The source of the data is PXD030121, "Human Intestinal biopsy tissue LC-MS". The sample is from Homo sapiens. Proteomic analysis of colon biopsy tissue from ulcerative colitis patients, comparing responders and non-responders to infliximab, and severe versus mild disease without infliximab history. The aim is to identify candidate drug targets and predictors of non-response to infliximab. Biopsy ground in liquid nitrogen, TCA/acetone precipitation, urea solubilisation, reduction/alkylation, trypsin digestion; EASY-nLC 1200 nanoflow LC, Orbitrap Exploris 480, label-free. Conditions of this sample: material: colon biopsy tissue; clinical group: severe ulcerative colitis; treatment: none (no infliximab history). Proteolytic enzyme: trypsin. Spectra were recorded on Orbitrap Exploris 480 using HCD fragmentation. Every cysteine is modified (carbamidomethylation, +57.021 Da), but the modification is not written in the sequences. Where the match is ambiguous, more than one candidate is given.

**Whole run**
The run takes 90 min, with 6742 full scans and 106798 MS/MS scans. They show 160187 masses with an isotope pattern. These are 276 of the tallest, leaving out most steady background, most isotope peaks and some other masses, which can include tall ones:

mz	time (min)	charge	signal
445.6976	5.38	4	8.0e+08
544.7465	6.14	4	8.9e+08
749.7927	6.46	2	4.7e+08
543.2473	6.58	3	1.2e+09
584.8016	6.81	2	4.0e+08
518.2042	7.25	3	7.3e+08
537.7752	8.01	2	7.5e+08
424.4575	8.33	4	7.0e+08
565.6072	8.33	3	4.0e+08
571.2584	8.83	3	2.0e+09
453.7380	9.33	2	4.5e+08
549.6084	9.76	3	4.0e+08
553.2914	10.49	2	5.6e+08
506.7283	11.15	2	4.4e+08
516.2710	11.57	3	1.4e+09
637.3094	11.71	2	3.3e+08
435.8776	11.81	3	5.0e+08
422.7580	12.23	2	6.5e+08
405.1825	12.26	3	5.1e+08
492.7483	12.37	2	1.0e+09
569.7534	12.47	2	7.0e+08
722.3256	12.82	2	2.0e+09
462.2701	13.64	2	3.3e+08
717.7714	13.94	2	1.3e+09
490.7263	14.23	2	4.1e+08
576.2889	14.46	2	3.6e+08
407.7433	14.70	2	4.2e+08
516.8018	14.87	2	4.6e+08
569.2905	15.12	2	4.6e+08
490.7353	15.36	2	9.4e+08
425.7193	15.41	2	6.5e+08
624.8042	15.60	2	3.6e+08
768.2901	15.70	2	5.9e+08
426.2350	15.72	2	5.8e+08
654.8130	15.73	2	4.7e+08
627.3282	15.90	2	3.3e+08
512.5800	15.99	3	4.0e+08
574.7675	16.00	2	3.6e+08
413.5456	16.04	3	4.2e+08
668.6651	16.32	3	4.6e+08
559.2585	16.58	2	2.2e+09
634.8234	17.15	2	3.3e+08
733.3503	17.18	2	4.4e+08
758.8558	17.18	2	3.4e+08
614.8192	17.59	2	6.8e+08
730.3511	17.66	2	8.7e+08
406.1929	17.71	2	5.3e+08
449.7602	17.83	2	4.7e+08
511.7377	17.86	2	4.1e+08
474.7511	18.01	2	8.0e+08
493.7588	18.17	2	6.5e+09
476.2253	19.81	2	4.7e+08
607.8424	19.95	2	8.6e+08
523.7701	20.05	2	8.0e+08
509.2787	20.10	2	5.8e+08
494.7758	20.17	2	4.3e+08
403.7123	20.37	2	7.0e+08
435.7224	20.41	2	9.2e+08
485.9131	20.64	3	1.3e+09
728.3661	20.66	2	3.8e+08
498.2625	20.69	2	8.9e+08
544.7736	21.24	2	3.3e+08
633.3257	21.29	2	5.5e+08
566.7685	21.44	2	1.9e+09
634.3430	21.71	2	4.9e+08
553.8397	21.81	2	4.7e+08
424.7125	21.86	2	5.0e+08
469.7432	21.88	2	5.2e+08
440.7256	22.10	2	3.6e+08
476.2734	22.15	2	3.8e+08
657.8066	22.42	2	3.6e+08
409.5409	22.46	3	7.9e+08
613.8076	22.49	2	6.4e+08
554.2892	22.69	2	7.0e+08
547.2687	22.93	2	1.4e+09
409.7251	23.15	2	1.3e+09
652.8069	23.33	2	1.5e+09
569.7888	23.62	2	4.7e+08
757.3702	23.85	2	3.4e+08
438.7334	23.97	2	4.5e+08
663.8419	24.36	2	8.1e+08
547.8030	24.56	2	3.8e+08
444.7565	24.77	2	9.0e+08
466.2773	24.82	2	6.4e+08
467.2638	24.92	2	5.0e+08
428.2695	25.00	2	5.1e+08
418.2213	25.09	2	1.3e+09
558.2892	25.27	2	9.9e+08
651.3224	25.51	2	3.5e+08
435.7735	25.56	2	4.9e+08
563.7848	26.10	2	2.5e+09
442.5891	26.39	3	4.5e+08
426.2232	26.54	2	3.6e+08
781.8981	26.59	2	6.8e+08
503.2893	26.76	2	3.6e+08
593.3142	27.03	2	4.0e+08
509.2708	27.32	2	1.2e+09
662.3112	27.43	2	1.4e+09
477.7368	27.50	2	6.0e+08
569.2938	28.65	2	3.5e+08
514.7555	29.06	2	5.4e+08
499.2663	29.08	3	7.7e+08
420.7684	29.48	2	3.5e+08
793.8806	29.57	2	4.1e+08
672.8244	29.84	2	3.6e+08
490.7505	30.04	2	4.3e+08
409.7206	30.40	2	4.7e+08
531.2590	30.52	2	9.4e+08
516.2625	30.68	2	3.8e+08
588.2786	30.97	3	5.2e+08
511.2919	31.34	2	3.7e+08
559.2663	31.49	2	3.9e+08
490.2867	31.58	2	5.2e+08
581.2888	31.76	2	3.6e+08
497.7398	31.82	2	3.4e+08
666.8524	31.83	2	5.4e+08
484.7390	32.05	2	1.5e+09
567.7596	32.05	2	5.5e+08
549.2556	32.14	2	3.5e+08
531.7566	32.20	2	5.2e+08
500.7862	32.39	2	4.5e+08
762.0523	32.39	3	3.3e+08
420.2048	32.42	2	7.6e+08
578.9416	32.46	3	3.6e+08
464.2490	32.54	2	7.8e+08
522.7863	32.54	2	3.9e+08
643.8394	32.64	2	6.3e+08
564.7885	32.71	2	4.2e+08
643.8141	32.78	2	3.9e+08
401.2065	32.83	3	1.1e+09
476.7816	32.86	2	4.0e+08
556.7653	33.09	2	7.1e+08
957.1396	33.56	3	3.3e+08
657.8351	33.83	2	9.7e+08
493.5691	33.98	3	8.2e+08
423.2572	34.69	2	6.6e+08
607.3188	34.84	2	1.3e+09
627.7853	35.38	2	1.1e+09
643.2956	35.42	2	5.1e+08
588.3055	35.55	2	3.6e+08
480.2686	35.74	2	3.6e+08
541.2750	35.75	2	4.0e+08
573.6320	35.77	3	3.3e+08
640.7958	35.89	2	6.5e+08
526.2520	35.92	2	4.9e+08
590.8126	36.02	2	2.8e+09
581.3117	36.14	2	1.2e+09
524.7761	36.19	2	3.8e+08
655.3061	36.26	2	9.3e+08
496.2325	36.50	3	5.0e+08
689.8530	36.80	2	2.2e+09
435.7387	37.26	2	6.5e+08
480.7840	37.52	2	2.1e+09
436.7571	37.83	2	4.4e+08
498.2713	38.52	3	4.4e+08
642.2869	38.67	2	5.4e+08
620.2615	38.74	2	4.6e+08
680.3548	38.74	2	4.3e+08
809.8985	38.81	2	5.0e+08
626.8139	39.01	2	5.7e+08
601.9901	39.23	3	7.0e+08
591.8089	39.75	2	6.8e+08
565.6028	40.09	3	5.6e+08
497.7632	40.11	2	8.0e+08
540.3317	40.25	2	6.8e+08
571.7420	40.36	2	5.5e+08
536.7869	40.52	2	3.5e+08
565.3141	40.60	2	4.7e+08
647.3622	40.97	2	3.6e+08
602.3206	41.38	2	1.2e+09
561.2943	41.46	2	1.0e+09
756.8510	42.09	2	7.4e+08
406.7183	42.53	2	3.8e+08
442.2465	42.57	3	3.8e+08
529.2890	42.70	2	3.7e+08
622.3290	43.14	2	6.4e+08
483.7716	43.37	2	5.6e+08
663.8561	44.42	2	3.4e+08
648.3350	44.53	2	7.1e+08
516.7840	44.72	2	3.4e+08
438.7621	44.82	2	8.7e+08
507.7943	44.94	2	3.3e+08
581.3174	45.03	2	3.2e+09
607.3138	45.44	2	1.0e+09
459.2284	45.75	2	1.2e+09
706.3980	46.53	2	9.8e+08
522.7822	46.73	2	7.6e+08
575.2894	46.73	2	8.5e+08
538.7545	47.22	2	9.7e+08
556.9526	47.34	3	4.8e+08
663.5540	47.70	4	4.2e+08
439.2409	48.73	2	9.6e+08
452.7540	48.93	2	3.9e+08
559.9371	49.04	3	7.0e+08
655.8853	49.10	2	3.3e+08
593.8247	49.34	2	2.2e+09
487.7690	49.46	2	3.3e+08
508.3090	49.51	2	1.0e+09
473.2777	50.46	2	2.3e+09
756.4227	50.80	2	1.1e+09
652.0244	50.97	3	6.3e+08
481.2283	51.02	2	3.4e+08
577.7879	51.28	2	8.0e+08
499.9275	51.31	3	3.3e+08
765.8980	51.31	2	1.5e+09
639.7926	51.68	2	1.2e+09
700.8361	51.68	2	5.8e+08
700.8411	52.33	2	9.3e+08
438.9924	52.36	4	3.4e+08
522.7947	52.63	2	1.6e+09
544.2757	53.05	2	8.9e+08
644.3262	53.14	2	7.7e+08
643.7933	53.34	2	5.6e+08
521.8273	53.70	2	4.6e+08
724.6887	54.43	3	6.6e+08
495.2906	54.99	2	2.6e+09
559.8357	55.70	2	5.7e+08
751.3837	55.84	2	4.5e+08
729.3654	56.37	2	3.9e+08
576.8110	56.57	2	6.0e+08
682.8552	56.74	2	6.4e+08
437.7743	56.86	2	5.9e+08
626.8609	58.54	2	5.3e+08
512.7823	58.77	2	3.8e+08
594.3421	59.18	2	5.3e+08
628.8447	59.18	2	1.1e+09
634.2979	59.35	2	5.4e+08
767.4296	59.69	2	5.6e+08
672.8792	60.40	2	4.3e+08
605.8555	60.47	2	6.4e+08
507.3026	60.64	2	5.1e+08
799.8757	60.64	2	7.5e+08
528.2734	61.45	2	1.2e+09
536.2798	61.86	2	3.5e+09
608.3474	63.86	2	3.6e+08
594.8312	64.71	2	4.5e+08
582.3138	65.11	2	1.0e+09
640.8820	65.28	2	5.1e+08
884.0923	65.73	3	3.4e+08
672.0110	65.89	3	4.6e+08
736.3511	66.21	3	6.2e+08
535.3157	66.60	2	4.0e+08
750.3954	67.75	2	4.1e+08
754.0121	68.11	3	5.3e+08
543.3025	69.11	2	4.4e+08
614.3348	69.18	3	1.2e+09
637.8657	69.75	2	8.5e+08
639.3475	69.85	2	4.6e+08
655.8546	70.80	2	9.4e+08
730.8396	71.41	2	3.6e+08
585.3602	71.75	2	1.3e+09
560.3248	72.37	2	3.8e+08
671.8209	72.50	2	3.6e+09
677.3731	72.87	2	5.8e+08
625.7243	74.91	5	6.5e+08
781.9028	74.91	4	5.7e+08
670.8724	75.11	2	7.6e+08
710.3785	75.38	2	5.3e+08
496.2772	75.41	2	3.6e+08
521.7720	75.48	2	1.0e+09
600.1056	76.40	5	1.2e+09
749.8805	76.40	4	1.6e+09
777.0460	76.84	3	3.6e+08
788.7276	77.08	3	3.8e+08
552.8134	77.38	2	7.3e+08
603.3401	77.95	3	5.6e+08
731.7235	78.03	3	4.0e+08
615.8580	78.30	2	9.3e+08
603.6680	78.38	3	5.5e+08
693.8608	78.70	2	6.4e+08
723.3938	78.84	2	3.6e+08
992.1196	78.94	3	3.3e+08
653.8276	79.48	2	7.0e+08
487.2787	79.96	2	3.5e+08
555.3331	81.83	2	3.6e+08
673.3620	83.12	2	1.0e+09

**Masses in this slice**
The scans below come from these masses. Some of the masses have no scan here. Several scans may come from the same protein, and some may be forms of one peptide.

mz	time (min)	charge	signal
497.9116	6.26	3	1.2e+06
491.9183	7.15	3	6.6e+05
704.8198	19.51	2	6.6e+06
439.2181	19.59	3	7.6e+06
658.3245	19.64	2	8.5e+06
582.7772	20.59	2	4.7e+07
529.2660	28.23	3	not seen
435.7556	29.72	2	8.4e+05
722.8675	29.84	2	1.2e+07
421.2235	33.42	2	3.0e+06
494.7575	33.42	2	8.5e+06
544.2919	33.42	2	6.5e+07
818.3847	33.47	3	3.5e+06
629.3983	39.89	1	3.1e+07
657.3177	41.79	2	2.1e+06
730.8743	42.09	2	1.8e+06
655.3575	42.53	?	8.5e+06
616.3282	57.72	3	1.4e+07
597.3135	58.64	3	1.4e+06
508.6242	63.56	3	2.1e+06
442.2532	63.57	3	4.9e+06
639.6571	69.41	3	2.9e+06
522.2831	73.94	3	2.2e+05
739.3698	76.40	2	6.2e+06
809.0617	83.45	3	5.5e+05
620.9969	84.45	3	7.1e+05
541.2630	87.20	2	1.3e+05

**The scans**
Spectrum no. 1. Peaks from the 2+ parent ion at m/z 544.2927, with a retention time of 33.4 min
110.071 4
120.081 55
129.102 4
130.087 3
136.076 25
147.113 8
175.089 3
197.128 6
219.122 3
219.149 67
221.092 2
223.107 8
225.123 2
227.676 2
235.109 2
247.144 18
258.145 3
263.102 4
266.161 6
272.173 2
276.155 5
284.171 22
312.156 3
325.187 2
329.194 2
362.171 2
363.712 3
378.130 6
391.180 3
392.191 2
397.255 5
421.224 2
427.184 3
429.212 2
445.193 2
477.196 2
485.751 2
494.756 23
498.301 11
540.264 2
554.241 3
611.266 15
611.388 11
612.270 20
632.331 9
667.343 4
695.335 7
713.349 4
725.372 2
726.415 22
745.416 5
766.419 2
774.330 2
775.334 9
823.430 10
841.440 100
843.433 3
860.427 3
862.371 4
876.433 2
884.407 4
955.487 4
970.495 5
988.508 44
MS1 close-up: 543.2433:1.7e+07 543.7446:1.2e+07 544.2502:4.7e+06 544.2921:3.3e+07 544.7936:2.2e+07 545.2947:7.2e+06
Rank 1: VFDDLTLHK, very strong
Protein: Keratin, type I cytoskeletal 20 (KRT20, P35900) (or a close relative)
Peak assignments:
* 147.113 = y1
* 284.171 = y2
* 397.255 = y3
* 498.301 = y4
* 611.388 = y5
* 726.415 = y6
* 363.712 = y6^2+
* 841.440 = y7
* 421.224 = y7^2+
* 988.508 = y8
* 494.756 = y8^2+
* 247.144 = b2
* 362.171 = b3
* 477.196 = b4
* 129.102 = y1-H2O
* 130.087 = y1-NH3
* 266.161 = y2-H2O
* 823.430 = y7-H2O
* 970.495 = y8-H2O
* 485.751 = y8-H2O^2+
* 219.149 = a2
* 235.109 = internal FD-CO
* 263.102 = internal FD
* 378.130 = internal FDD
* 445.193 = internal DDLT
* 110.071 = immonium H
* 120.081 = immonium F

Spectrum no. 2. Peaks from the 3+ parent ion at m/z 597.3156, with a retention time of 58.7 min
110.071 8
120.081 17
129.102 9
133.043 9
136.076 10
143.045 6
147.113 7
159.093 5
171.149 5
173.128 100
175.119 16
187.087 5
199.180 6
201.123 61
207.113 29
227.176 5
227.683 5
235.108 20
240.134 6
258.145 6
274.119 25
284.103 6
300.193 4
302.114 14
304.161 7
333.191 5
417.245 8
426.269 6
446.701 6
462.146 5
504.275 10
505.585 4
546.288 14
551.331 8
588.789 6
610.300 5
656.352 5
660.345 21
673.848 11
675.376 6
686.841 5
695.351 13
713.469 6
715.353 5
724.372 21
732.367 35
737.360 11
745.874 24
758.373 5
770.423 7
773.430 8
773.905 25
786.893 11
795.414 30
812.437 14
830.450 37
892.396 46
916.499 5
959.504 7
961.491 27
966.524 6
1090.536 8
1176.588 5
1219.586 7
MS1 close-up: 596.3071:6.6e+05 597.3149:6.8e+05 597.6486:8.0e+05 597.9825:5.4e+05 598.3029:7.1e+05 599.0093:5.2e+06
Rank 1: TVVTGIEMFHK[Carbamyl]SLER, strong
Protein: Elongation factor Tu, mitochondrial (TUFM, P49411)
Peak assignments:
* 175.119 = y1
* 304.161 = y2
* 417.245 = y3
* 504.275 = y4
* 675.376 = y5
* 812.437 = y6
* 959.504 = y7
* 1090.536 = y8
* 1219.586 = y9
* 610.300 = y9^2+
* 695.351 = y11^2+
* 745.874 = y12^2+
* 795.414 = y13^2+
* 201.123 = b2
* 300.193 = b3
* 686.841 = y11-NH3^2+
* 737.360 = y12-NH3^2+
* 786.893 = y13-NH3^2+
* 173.128 = a2
* 240.134 = internal VTG-H2O
* 258.145 = internal VTG
* 110.071 = immonium H
* 120.081 = immonium F

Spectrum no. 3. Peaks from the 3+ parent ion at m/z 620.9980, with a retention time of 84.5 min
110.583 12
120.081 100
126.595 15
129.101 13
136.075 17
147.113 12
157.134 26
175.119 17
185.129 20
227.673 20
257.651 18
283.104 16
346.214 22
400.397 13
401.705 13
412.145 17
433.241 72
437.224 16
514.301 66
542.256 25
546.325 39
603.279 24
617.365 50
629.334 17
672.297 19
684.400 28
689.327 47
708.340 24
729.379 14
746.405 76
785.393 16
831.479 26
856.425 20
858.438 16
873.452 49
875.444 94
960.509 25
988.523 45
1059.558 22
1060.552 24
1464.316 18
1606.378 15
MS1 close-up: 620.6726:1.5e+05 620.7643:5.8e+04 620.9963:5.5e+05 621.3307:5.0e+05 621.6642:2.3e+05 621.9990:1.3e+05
Rank 1: QGNEIFLALEEAISAQK, very strong
Protein: Docking protein 2 (DOK2, O60496)
Peak assignments:
* 147.113 = y1
* 346.214 = y3
* 433.241 = y4
* 546.325 = y5
* 617.365 = y6
* 746.405 = y7
* 875.444 = y8
* 988.523 = y9
* 1059.558 = y10
* 542.256 = b5
* 689.327 = b6
* 873.452 = b8
* 129.101 = y1-H2O
* 729.379 = y7-NH3
* 283.104 = b3-NH3
* 412.145 = b4-NH3
* 672.297 = b6-NH3
* 785.393 = b7-NH3
* 856.425 = b8-NH3
* 157.134 = internal LA-CO
* 185.129 = internal LA
* 120.081 = immonium F
* 1060.552 = y10 isotope

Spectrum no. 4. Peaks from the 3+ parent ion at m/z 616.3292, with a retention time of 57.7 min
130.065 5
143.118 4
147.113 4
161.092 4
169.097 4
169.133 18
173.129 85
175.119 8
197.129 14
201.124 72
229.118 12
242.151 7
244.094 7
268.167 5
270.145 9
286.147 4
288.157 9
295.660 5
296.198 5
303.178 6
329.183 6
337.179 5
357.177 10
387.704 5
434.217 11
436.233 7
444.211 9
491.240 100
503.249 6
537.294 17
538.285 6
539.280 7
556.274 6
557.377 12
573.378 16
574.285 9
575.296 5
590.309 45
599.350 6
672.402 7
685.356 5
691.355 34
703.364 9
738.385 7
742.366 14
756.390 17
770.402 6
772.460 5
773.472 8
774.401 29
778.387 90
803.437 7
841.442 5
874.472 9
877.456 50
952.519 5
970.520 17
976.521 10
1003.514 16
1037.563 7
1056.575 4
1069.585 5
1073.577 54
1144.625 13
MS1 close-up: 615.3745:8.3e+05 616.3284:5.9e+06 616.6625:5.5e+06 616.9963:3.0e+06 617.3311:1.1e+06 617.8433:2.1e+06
Rank 1: SLSSSLQAPVVSTVGMQR, very strong
Protein: Keratin, type I cytoskeletal 20 (KRT20, P35900) (or a close relative)
Peak assignments:
* 175.119 = y1
* 303.178 = y2
* 434.217 = y3
* 491.240 = y4
* 590.309 = y5
* 295.660 = y5^2+
* 691.355 = y6
* 778.387 = y7
* 877.456 = y8
* 976.521 = y9
* 1073.577 = y10
* 537.294 = y10^2+
* 1144.625 = y11
* 201.124 = b2
* 288.157 = b3
* 575.296 = b6
* 703.364 = b7
* 774.401 = b8
* 970.520 = b10
* 1069.585 = b11
* 286.147 = y2-NH3
* 337.179 = y6-H2O^2+
* 270.145 = b3-H2O
* 357.177 = b4-H2O
* 444.211 = b5-H2O
* 685.356 = b7-H2O
* 756.390 = b8-H2O
* 952.519 = b10-H2O
* 173.129 = a2
* 169.097 = internal AP
* 169.133 = internal PV-CO
* 197.129 = internal PV
* 242.151 = internal LQ
* 268.167 = internal APV
* 296.198 = internal PVV
* 329.183 = internal SLQ

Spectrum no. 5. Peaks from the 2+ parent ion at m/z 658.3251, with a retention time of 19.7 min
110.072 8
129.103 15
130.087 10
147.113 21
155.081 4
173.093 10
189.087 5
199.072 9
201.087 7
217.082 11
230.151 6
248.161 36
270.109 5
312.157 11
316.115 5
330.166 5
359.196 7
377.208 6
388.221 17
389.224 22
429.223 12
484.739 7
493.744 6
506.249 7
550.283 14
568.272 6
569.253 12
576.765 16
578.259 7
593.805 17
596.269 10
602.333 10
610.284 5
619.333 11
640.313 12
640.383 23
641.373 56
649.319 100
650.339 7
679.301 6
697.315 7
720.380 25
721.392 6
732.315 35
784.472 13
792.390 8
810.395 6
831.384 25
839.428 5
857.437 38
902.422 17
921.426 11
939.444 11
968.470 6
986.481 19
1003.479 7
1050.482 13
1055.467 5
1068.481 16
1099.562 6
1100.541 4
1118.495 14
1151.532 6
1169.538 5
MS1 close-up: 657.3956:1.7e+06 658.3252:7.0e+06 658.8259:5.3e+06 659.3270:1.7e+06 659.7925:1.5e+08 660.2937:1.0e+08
Rank 1: ESLEHTLEETK, very strong
Protein: Keratin, type I cytoskeletal 20 (KRT20, P35900) (or a close relative)
Peak assignments:
* 147.113 = y1
* 248.161 = y2
* 377.208 = y3
* 506.249 = y4
* 619.333 = y5
* 720.380 = y6
* 857.437 = y7
* 429.223 = y7^2+
* 986.481 = y8
* 493.744 = y8^2+
* 1099.562 = y9
* 550.283 = y9^2+
* 593.805 = y10^2+
* 217.082 = b2
* 330.166 = b3
* 596.269 = b5
* 697.315 = b6
* 810.395 = b7
* 939.444 = b8
* 1068.481 = b9
* 1169.538 = b10
* 129.103 = y1-H2O
* 130.087 = y1-NH3
* 230.151 = y2-H2O
* 359.196 = y3-H2O
* 839.428 = y7-H2O
* 968.470 = y8-H2O
* 484.739 = y8-H2O^2+
* 199.072 = b2-H2O
* 312.157 = b3-H2O
* 578.259 = b5-H2O
* 679.301 = b6-H2O
* 792.390 = b7-H2O
* 921.426 = b8-H2O
* 1050.482 = b9-H2O
* 1151.532 = b10-H2O
* 189.087 = a2
* 568.272 = a5
* 649.319 = precursor-H2O^2+
* 110.072 = immonium H

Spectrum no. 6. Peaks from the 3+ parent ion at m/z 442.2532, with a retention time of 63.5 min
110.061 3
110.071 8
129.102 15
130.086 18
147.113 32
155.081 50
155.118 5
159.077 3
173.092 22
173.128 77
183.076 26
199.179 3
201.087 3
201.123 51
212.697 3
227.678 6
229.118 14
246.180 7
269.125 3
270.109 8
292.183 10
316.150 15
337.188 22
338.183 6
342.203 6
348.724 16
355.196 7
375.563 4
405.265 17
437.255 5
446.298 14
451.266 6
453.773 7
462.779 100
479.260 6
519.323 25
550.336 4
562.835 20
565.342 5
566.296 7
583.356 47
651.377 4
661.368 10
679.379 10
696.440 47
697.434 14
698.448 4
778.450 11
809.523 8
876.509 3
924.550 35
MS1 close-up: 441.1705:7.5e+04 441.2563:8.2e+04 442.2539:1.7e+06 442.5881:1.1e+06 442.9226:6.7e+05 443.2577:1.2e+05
Rank 1: EASIDILHSIVK, very strong
Protein: 26S proteasome non-ATPase regulatory subunit 11 (PSMD11, O00231)
Peak assignments:
* 147.113 = y1
* 246.180 = y2
* 446.298 = y4
* 583.356 = y5
* 292.183 = y5^2+
* 696.440 = y6
* 348.724 = y6^2+
* 809.523 = y7
* 405.265 = y7^2+
* 924.550 = y8
* 462.779 = y8^2+
* 519.323 = y9^2+
* 562.835 = y10^2+
* 375.563 = y10^3+
* 201.087 = b2
* 129.102 = y1-H2O
* 130.086 = y1-NH3
* 565.342 = y5-H2O
* 453.773 = y8-H2O^2+
* 183.076 = b2-H2O
* 270.109 = b3-H2O
* 173.092 = a2
* 159.077 = internal AS
* 173.128 = internal SI-CO
* 201.123 = internal SI
* 229.118 = internal ID
* 316.150 = internal SID
* 338.183 = internal LHS
* 342.203 = internal IDI
* 451.266 = internal ILHS
* 479.260 = internal DILH
* 110.071 = immonium H

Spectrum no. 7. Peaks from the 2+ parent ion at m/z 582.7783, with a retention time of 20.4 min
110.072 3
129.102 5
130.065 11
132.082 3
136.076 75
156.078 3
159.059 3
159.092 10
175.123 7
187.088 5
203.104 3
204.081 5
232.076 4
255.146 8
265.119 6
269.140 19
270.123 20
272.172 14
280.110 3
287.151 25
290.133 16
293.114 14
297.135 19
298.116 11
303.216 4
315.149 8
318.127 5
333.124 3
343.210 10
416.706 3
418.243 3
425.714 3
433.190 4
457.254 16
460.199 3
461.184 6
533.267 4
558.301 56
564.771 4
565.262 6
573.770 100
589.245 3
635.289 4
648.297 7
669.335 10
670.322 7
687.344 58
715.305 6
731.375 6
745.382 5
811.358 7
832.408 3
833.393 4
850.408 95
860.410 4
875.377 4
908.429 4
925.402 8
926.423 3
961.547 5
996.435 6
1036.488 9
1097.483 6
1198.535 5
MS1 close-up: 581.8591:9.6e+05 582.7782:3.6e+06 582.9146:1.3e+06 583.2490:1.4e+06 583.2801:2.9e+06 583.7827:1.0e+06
Rank 1: QWYETNAPR, very strong
Protein: Keratin, type I cytoskeletal 20 (KRT20, P35900) (or a close relative)
Peak assignments:
* 272.172 = y2
* 343.210 = y3
* 457.254 = y4
* 558.301 = y5
* 687.344 = y6
* 850.408 = y7
* 1036.488 = y8
* 315.149 = b2
* 255.146 = y2-NH3
* 669.335 = y6-H2O
* 670.322 = y6-NH3
* 416.706 = y7-H2O^2+
* 297.135 = b2-H2O
* 298.116 = b2-NH3
* 460.199 = b3-H2O
* 461.184 = b3-NH3
* 589.245 = b4-H2O
* 875.377 = b7-H2O
* 287.151 = a2
* 573.770 = precursor-H2O^2+
* 265.119 = internal YE-CO
* 293.114 = internal YE
* 136.076 = immonium Y
* 159.092 = immonium W
Apparently also in the isolation window: MWCATTANYDDDRK, 3+, precursor 582.91. Ions: y2 303.216, b2 318.127, y3 418.243, y4 533.267, y5 648.297, y6 811.358, y7 925.402, y8 996.435, y9 1097.483, y10 1198.535

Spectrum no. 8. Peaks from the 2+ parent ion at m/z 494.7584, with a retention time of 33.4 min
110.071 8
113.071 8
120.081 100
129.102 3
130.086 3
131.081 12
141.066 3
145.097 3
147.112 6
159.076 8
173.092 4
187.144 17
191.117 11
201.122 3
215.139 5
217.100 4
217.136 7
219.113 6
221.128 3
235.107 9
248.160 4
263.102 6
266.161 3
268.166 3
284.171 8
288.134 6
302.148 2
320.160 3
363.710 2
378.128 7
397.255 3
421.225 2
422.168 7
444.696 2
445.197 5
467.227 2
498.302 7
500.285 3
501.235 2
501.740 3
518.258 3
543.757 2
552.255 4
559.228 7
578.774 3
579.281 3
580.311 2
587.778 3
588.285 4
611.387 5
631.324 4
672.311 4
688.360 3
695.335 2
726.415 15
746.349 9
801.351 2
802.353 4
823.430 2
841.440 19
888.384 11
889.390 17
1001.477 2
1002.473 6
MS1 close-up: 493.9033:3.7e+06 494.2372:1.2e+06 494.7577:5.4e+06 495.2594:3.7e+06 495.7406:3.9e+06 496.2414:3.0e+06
Compared with scan 1, the neutral mass is about 99.07 Da lighter. The two peak together, so the shorter may have broken off the longer in the ion source. The peaks in common include that scan's y2, y3, y4, y5, y6, y6^2+, y7 and y7^2+. Moved by the same mass: that scan's b3 to 263.102 (b2 here), b4 to 378.128 (b3 here).
Rank 1: FDDLTLHK, very strong
Protein: Keratin, type I cytoskeletal 20 (KRT20, P35900) (or a close relative)
Peak assignments:
* 147.112 = y1
* 284.171 = y2
* 397.255 = y3
* 498.302 = y4
* 611.387 = y5
* 726.415 = y6
* 363.710 = y6^2+
* 841.440 = y7
* 421.225 = y7^2+
* 263.102 = b2
* 378.128 = b3
* 129.102 = y1-H2O
* 130.086 = y1-NH3
* 266.161 = y2-H2O
* 823.430 = y7-H2O
* 235.107 = a2
* 187.144 = internal LT-CO
* 215.139 = internal LT
* 110.071 = immonium H
* 120.081 = immonium F

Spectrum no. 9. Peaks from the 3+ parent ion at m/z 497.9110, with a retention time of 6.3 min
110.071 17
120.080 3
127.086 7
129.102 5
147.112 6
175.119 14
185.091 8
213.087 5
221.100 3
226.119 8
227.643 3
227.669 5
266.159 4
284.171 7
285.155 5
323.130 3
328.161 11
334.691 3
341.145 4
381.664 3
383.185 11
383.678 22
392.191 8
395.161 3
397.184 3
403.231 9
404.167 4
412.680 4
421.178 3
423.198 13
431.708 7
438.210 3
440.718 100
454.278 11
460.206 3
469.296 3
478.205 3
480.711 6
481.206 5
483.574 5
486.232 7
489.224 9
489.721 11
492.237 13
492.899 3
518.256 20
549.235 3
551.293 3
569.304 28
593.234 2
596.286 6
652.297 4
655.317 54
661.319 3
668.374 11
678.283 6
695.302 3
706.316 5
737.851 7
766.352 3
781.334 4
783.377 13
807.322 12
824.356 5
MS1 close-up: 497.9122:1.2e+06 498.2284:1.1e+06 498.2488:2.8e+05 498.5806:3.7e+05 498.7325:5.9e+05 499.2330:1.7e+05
Rank 1: K[Carbamyl]EHQEEVDGLHK, moderate; or [Carbamyl]-KEHQEEVDGLHK, very weak
The peaks do not settle the modification site.
Protein: Keratin, type I cytoskeletal 20 (KRT20, P35900) (or a close relative)
Peak assignments (best match):
* 147.112 = y1
* 284.171 = y2
* 454.278 = y4
* 227.643 = y4^2+
* 569.304 = y5
* 285.155 = y5^2+
* 668.374 = y6
* 334.691 = y6^2+
* 596.286 = y10^2+
* 438.210 = b3
* 824.356 = b6
* 412.680 = b6^2+
* 129.102 = y1-H2O
* 266.159 = y2-H2O
* 551.293 = y5-H2O
* 652.297 = y11-NH3^2+
* 421.178 = b3-NH3
* 549.235 = b4-NH3
* 678.283 = b5-NH3
* 807.322 = b6-NH3
* 404.167 = b6-NH3^2+
* 492.237 = precursor-NH3^3+
* 423.198 = internal DGLH
* 110.071 = immonium H

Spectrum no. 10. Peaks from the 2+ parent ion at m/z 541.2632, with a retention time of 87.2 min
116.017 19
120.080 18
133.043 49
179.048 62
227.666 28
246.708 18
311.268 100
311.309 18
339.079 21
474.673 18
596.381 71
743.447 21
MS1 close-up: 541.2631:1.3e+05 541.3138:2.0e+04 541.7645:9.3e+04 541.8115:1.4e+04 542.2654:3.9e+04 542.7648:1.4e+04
Rank 1: PRPHVRCC, weak
Protein: Ras-related protein Rab-12 (RAB12, Q6IQ22), if the peptide is right
Peak assignments:
* 179.048 = y1
* 339.079 = y2
* 743.447 = b6
* 133.043 = immonium C(cam)

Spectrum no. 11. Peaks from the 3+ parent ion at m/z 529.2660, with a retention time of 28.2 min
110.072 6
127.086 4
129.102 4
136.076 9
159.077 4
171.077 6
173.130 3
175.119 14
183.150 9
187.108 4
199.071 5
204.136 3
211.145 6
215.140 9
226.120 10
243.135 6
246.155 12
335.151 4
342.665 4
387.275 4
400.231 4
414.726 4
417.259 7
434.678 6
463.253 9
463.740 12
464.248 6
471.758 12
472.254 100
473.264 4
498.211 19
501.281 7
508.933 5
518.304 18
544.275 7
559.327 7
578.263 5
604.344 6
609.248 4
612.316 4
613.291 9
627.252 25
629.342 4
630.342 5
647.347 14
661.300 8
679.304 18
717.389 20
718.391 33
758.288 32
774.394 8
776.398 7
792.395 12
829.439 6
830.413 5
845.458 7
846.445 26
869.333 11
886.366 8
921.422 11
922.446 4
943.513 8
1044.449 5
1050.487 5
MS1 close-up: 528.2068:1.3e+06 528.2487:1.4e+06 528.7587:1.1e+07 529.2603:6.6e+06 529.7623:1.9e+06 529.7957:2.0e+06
Relative to scan 5, this peptide measures about 270.14 Da heavier. Shifted by that mass: scan 5's y1 to 417.259 (y3 here), y2 to 518.304 (y4 here), y3 to 647.347 (y5 here), y4 to 776.398 (y6 here).
Rank 1: ESLEHTLEETK[Carbamyl]AR, strong
Protein: Keratin, type I cytoskeletal 20 (KRT20, P35900) (or a close relative)
Peak assignments:
* 175.119 = y1
* 246.155 = y2
* 417.259 = y3
* 518.304 = y4
* 647.347 = y5
* 776.398 = y6
* 400.231 = y3-NH3
* 501.281 = y4-NH3
* 629.342 = y5-H2O
* 199.071 = b2-H2O
* 578.263 = b5-H2O
* 679.304 = b6-H2O
* 792.395 = b7-H2O
* 921.422 = b8-H2O
* 1050.487 = b9-H2O
* 110.072 = immonium H

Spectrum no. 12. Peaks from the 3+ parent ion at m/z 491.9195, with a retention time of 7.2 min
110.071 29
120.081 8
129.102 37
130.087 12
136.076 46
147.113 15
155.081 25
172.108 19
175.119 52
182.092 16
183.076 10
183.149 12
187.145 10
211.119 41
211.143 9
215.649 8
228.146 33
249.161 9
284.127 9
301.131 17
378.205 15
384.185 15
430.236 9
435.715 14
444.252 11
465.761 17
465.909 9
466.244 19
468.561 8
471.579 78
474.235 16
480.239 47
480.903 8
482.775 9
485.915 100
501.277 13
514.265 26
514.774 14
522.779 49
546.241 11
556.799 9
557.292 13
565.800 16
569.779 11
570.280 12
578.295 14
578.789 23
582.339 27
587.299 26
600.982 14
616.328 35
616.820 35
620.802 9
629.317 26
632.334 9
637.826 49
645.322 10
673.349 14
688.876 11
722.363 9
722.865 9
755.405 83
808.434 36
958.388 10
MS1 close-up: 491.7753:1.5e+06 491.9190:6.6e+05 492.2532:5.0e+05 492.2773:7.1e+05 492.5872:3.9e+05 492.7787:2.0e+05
Rank 1: QATENAK[Carbamyl]EEVRR, strong
Protein: Elongation factor 1-gamma (EEF1G, P26641)
Peak assignments:
* 175.119 = y1
* 215.649 = y3^2+
* 430.236 = y6^2+
* 465.761 = y7^2+
* 522.779 = y8^2+
* 587.299 = y9^2+
* 637.826 = y10^2+
* 673.349 = y11^2+
* 514.265 = y8-NH3^2+
* 578.295 = y9-H2O^2+
* 578.789 = y9-NH3^2+
* 629.317 = y10-NH3^2+
* 182.092 = b2-H2O
* 183.076 = b2-NH3
* 284.127 = b3-NH3
* 172.108 = a2
* 485.915 = precursor-H2O^3+

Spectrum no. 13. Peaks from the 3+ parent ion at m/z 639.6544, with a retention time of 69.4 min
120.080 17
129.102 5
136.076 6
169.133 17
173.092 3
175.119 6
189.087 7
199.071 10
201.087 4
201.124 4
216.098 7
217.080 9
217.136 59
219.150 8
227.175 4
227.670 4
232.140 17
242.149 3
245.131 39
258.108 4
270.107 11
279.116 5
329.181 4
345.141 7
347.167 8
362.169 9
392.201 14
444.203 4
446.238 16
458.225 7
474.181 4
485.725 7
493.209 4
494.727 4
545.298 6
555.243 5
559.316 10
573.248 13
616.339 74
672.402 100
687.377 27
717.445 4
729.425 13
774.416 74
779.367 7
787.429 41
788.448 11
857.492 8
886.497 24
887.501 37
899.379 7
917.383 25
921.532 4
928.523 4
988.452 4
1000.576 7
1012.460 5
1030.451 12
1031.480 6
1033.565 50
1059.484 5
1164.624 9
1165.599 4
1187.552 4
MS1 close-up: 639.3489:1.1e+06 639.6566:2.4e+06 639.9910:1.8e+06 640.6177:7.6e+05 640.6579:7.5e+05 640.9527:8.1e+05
Rank 1: DTAEGVSQELISAGLVDGR, very strong
Protein: Serine/threonine-protein kinase OSR1 (OXSR1, O95747)
Peak assignments:
* 175.119 = y1
* 232.140 = y2
* 347.167 = y3
* 446.238 = y4
* 559.316 = y5
* 616.339 = y6
* 687.377 = y7
* 774.416 = y8
* 887.501 = y9
* 1000.576 = y10
* 217.080 = b2
* 474.181 = b5
* 573.248 = b6
* 917.383 = b9
* 199.071 = b2-H2O
* 270.107 = b3-H2O
* 555.243 = b6-H2O
* 899.379 = b9-H2O
* 1012.460 = b10-H2O
* 189.087 = a2
* 173.092 = internal TA
* 201.087 = internal AE
* 201.124 = internal IS
* 216.098 = internal SQ
* 227.175 = internal LI
* 242.149 = internal AGL
* 258.108 = internal QE
* 329.181 = internal ISAG
* 345.141 = internal SQE
* 458.225 = internal SQEL
Apparently also in the isolation window: IMFVDPSLTVR, 2+, precursor 639.35. Ions: b2 245.131, b3 392.201, y6 672.402, y7 787.429, y8 886.497, y9 1033.565

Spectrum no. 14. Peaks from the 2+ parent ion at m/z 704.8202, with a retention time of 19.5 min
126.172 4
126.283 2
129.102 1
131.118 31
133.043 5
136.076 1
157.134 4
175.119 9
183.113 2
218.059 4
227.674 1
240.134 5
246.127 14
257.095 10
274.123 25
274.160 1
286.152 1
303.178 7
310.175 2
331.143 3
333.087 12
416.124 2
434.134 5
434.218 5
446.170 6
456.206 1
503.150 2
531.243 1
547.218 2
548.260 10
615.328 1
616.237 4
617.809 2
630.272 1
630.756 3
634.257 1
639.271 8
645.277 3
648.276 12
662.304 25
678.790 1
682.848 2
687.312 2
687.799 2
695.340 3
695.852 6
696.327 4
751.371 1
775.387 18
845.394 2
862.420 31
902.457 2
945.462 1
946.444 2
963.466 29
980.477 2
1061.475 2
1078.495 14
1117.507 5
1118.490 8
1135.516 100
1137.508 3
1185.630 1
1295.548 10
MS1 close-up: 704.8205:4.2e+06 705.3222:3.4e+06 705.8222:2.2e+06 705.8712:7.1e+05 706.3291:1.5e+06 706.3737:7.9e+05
Rank 1: LCGDTSLNNMQR, very strong
Protein: Importin-5 (IPO5, O00410)
Peak assignments:
* 175.119 = y1
* 303.178 = y2
* 434.218 = y3
* 548.260 = y4
* 662.304 = y5
* 775.387 = y6
* 862.420 = y7
* 963.466 = y8
* 1078.495 = y9
* 1135.516 = y10
* 1295.548 = y11
* 648.276 = y11^2+
* 274.123 = b2
* 331.143 = b3
* 446.170 = b4
* 547.218 = b5
* 286.152 = y2-NH3
* 645.277 = y5-NH3
* 845.394 = y7-NH3
* 945.462 = y8-H2O
* 946.444 = y8-NH3
* 1061.475 = y9-NH3
* 1117.507 = y10-H2O
* 1118.490 = y10-NH3
* 639.271 = y11-H2O^2+
* 616.237 = b6-H2O
* 246.127 = a2
* 218.059 = internal CG
* 333.087 = internal CGD
* 434.134 = internal CGDT
* 133.043 = immonium C(cam)

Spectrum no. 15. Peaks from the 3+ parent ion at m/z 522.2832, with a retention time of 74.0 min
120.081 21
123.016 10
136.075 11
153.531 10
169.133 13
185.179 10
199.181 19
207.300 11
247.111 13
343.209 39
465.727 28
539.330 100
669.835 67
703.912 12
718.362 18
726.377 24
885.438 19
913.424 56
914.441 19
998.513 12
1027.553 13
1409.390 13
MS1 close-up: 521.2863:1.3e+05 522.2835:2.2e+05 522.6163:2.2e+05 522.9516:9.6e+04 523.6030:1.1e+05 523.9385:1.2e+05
Rank 1: LLDAVDTYIPVPAR plus a sodium ion in place of a proton (+21.982 Da), site not determined, weak
Protein: Elongation factor Tu, mitochondrial (TUFM, P49411), if the peptide is right
Peak assignments:
* 343.209 = y3
* 539.330 = y5
* 669.835 = y12^2+
* 726.377 = y13^2+
* 913.424 = b8
* 199.181 = a2
* 136.075 = immonium Y

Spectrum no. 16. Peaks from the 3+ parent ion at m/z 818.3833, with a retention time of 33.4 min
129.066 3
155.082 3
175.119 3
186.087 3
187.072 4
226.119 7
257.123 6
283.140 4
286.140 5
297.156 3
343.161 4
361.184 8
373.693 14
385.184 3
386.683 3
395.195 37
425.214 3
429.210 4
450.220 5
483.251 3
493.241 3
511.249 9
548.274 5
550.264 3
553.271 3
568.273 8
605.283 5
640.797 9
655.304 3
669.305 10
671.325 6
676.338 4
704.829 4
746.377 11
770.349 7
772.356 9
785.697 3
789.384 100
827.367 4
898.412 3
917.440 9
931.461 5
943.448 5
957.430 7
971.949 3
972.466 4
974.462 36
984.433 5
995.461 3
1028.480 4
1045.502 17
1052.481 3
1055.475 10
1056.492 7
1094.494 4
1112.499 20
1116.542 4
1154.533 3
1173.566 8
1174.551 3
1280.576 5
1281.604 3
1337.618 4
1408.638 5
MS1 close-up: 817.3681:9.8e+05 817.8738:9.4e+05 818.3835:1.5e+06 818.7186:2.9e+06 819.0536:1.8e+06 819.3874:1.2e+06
Rank 1: none found

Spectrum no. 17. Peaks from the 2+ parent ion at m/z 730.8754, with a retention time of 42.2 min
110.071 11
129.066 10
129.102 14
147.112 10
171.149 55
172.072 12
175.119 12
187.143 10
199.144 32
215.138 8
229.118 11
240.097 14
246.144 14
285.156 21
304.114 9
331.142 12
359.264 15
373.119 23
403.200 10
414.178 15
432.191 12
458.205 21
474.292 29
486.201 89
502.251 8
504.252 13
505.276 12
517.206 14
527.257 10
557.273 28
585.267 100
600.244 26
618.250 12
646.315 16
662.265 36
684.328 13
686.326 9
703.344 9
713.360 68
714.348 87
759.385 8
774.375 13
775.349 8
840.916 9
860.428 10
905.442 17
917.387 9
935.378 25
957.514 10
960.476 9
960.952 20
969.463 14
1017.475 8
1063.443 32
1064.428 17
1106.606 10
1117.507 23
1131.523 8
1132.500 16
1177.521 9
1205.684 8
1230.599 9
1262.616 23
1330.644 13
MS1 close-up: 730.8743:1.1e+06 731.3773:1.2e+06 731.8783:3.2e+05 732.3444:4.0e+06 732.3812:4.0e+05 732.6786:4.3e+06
Rank 1: VVSSEVKEVEENI, strong
Protein: Keratin, type I cytoskeletal 20 (KRT20, P35900) (or a close relative)
Peak assignments:
* 246.144 = y2
* 860.428 = y7
* 1262.616 = y11
* 199.144 = b2
* 502.251 = b5
* 957.514 = b9
* 229.118 = y2-NH3
* 171.149 = a2

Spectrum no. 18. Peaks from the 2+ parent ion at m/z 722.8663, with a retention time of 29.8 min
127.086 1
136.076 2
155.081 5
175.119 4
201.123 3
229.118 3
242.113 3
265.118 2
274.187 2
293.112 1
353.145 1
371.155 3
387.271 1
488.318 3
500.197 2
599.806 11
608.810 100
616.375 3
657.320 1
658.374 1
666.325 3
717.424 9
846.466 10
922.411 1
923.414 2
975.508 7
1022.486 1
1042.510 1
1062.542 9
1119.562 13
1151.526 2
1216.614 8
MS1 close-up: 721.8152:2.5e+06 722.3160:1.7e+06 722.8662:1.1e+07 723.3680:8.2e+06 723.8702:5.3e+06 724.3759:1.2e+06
Rank 1: LDPGSEETQTLVR, very strong
Protein: Elongation factor 1-gamma (EEF1G, P26641)
Peak assignments:
* 175.119 = y1
* 274.187 = y2
* 387.271 = y3
* 488.318 = y4
* 616.375 = y5
* 717.424 = y6
* 846.466 = y7
* 975.508 = y8
* 1062.542 = y9
* 1119.562 = y10
* 1216.614 = y11
* 608.810 = y11^2+
* 666.325 = y12^2+
* 229.118 = b2
* 599.806 = y11-H2O^2+
* 657.320 = y12-H2O^2+
* 201.123 = a2
* 127.086 = internal PG-CO
* 155.081 = internal PG
* 242.113 = internal PGS
* 371.155 = internal PGSE
* 500.197 = internal PGSEE

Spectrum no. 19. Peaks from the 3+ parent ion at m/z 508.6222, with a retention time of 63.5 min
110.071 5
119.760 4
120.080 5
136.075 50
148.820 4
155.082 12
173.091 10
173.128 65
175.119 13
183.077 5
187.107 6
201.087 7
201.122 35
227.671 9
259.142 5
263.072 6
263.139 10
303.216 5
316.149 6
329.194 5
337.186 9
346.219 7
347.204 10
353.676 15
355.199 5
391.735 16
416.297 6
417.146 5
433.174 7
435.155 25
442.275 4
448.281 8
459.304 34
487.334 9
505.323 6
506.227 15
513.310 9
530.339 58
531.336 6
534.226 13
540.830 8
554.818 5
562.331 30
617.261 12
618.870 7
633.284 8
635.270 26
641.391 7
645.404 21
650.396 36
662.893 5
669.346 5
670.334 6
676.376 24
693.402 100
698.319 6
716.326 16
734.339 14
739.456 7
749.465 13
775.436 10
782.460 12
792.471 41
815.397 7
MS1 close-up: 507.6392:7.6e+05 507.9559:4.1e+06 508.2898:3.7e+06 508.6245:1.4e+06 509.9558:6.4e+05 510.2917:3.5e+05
Against scan 6, this peptide measures about 199.11 Da heavier. The peaks in common include scan 6's b2. Shifted by that mass, divided by the ion's charge: that scan's y1 to 346.219 (y2 here), y4 to 645.404 (y5 here), y5 to 782.460 (y6 here), y5^2+ to 391.735 (y6^2+ here), y6^2+ to 448.281 (y7^2+ here).
Rank 1: EASIDILHSIVK[Carbamyl]R, strong
Protein: 26S proteasome non-ATPase regulatory subunit 11 (PSMD11, O00231)
Peak assignments:
* 175.119 = y1
* 346.219 = y2
* 645.404 = y5
* 782.460 = y6
* 391.735 = y6^2+
* 448.281 = y7^2+
* 562.331 = y9^2+
* 618.870 = y10^2+
* 201.087 = b2
* 329.194 = y2-NH3
* 183.077 = b2-H2O
* 173.091 = a2
* 110.071 = immonium H

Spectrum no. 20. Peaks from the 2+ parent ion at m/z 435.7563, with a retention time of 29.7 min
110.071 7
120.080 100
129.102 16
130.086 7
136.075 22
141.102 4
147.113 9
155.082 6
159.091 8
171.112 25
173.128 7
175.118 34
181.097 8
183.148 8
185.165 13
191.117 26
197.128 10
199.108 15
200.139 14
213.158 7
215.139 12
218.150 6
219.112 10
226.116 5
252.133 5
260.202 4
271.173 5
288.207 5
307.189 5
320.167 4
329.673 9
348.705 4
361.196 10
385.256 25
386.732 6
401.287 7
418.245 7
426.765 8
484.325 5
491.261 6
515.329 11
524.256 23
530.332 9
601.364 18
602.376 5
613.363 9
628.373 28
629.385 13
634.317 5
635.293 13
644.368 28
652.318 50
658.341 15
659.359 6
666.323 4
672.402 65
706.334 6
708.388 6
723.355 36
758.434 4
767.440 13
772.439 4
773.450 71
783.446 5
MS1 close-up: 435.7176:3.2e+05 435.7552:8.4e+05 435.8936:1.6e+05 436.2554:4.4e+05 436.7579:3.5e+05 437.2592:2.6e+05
Rank 1: PTAAELLR, very strong
Protein: Serine/threonine-protein kinase OSR1 (OXSR1, O95747)
Peak assignments:
* 175.118 = y1
* 288.207 = y2
* 401.287 = y3
* 530.332 = y4
* 601.364 = y5
* 672.402 = y6
* 773.450 = y7
* 199.108 = b2
* 271.173 = y2-NH3
* 181.097 = b2-H2O
* 252.133 = b3-H2O
* 171.112 = a2

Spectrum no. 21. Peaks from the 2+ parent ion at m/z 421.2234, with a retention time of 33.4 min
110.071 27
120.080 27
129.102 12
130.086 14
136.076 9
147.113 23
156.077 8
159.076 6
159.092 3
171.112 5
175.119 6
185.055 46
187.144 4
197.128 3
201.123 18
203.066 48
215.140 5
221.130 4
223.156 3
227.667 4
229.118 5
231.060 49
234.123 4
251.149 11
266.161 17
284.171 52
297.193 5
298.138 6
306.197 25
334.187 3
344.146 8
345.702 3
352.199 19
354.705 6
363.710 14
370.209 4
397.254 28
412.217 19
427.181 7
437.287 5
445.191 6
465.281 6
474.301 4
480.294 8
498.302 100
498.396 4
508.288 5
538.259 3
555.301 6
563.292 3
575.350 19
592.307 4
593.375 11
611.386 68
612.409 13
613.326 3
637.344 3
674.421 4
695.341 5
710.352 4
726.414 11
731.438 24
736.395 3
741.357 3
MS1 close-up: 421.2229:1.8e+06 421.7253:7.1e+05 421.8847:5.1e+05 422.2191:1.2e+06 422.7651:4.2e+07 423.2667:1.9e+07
Compared with scan 8, this peptide measures about 147.07 Da lighter. The two peak together, so the shorter may have broken off the longer in the ion source. The peaks in common include that scan's y1, y2, y3, y4, y5, y6 and y6^2+. Shifted by that mass: scan 8's b3 to 231.060 (b2 here).
Rank 1: DDLTLHK, very strong
Protein: Keratin, type I cytoskeletal 20 (KRT20, P35900) (or a close relative)
Peak assignments:
* 147.113 = y1
* 284.171 = y2
* 397.254 = y3
* 498.302 = y4
* 611.386 = y5
* 306.197 = y5^2+
* 726.414 = y6
* 363.710 = y6^2+
* 231.060 = b2
* 344.146 = b3
* 445.191 = b4
* 129.102 = y1-H2O
* 130.086 = y1-NH3
* 266.161 = y2-H2O
* 480.294 = y4-H2O
* 593.375 = y5-H2O
* 297.193 = y5-H2O^2+
* 354.705 = y6-H2O^2+
* 427.181 = b4-H2O
* 203.066 = a2
* 412.217 = precursor-H2O^2+
* 187.144 = internal LT-CO
* 197.128 = internal LT-H2O
* 201.123 = internal DL-CO
* 215.140 = internal LT
* 223.156 = internal LH-CO
* 229.118 = internal DL
* 251.149 = internal LH
* 334.187 = internal TLH-H2O
* 352.199 = internal TLH
* 465.281 = internal LTLH
* 110.071 = immonium H

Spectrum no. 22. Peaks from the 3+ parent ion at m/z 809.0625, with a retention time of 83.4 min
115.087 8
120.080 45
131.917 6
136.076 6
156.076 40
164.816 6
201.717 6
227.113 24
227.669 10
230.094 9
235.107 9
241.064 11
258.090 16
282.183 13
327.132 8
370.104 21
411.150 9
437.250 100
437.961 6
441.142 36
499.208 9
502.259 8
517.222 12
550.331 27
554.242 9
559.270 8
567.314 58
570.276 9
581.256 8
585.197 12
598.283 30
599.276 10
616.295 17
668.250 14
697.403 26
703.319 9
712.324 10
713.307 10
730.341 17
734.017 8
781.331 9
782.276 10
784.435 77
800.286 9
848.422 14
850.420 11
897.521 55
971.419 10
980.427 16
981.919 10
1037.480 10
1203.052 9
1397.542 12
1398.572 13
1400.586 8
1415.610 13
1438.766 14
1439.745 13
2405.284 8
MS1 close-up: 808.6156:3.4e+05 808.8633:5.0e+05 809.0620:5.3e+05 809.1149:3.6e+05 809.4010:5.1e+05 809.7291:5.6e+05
Rank 1: ATENTVNPCPDDTLISFLPLAH, very strong
Protein: Long-chain-fatty-acid--CoA ligase 1 (ACSL1, P33121)
Peak assignments:
* 156.076 = y1
* 227.113 = y2
* 437.250 = y4
* 550.331 = y5
* 697.403 = y6
* 784.435 = y7
* 897.521 = y8
* 1438.766 = y13
* 848.422 = y15^2+
* 517.222 = b5
* 616.295 = b6
* 730.341 = b7
* 499.208 = b5-H2O
* 598.283 = b6-H2O
* 712.324 = b7-H2O
* 713.307 = b7-NH3
* 230.094 = internal PC-CO
* 235.107 = internal SF
* 258.090 = internal PC
* 282.183 = internal PLA
* 585.197 = internal PCPDD
* 120.080 = immonium F

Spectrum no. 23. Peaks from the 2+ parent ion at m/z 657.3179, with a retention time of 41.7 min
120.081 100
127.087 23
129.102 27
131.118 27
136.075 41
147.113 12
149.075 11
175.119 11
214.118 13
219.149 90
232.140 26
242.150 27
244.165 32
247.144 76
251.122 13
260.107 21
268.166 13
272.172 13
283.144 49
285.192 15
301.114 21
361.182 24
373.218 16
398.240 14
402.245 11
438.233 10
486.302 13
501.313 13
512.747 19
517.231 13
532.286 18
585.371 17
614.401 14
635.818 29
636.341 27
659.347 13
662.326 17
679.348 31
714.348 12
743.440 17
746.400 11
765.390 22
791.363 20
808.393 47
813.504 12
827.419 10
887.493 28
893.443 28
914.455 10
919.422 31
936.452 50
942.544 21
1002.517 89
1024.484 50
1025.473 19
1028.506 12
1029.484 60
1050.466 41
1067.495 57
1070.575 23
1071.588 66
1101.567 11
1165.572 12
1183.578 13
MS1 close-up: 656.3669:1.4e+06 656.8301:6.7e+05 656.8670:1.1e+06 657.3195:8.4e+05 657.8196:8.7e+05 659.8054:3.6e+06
Rank 1: VFMQEFK[Carbamyl]EGR, strong
Protein: Actin-related protein 2/3 complex subunit 2 (ARPC2, O15144)
Peak assignments:
* 175.119 = y1
* 232.140 = y2
* 361.182 = y3
* 532.286 = y4
* 679.348 = y5
* 808.393 = y6
* 936.452 = y7
* 1067.495 = y8
* 247.144 = b2
* 662.326 = y5-NH3
* 791.363 = y6-NH3
* 919.422 = y7-NH3
* 1050.466 = y8-NH3
* 219.149 = a2
* 120.081 = immonium F

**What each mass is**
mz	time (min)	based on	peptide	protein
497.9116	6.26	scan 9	K[Carbamyl]EHQEEVDGLHK (site uncertain)	KRT20 (or a close relative)
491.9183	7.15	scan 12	QATENAK[Carbamyl]EEVRR	EEF1G
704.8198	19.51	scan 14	LCGDTSLNNMQR	IPO5
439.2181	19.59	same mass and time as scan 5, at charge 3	ESLEHTLEETK	KRT20 (or a close relative)
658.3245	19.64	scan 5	ESLEHTLEETK	KRT20 (or a close relative)
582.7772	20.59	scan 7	QWYETNAPR	KRT20 (or a close relative)
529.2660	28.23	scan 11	ESLEHTLEETK[Carbamyl]AR	KRT20 (or a close relative)
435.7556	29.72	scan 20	PTAAELLR	OXSR1
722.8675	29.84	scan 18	LDPGSEETQTLVR	EEF1G
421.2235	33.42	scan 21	DDLTLHK	KRT20 (or a close relative)
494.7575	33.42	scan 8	FDDLTLHK	KRT20 (or a close relative)
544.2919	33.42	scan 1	VFDDLTLHK	KRT20 (or a close relative)
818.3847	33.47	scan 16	not assigned	-
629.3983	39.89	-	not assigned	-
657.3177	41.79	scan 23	VFMQEFK[Carbamyl]EGR	ARPC2
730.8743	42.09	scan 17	VVSSEVKEVEENI	KRT20 (or a close relative)
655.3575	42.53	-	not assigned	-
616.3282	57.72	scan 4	SLSSSLQAPVVSTVGMQR	KRT20 (or a close relative)
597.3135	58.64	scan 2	TVVTGIEMFHK[Carbamyl]SLER	TUFM
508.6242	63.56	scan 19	EASIDILHSIVK[Carbamyl]R	PSMD11
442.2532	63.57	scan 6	EASIDILHSIVK	PSMD11
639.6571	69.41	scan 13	DTAEGVSQELISAGLVDGR	OXSR1
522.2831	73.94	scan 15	LLDAVDTYIPVPAR with a sodium ion in place of a proton (+21.982 Da); the site is not settled (only a guess)	TUFM, if the peptide is right
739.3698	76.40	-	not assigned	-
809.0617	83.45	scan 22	ATENTVNPCPDDTLISFLPLAH	ACSL1
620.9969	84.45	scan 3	QGNEIFLALEEAISAQK	DOK2
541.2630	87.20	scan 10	PRPHVRCC (uncertain)	RAB12, if the peptide is right

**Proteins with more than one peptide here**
- Scans 1, 4, 5, 7, 8, 9, 11, 17 and 21: 9 peptides of Keratin, type I cytoskeletal 20 (KRT20, P35900). These scans cover residues 11-28, 104-112, 179-187, 206-217, 308-320 and 412-424 of its 424 residues.
- Scans 6 and 19: 2 peptides of 26S proteasome non-ATPase regulatory subunit 11 (PSMD11, O00231). These scans cover residues 21-33 of its 422 residues.
- Scans 12 and 18: 2 peptides of Elongation factor 1-gamma (EEF1G, P26641). These scans cover residues 126-137 and 402-414 of its 437 residues.
- Scans 13 and 20: 2 peptides of Serine/threonine-protein kinase OSR1 (OXSR1, O95747). These scans cover residues 280-287 and 459-477 of its 527 residues.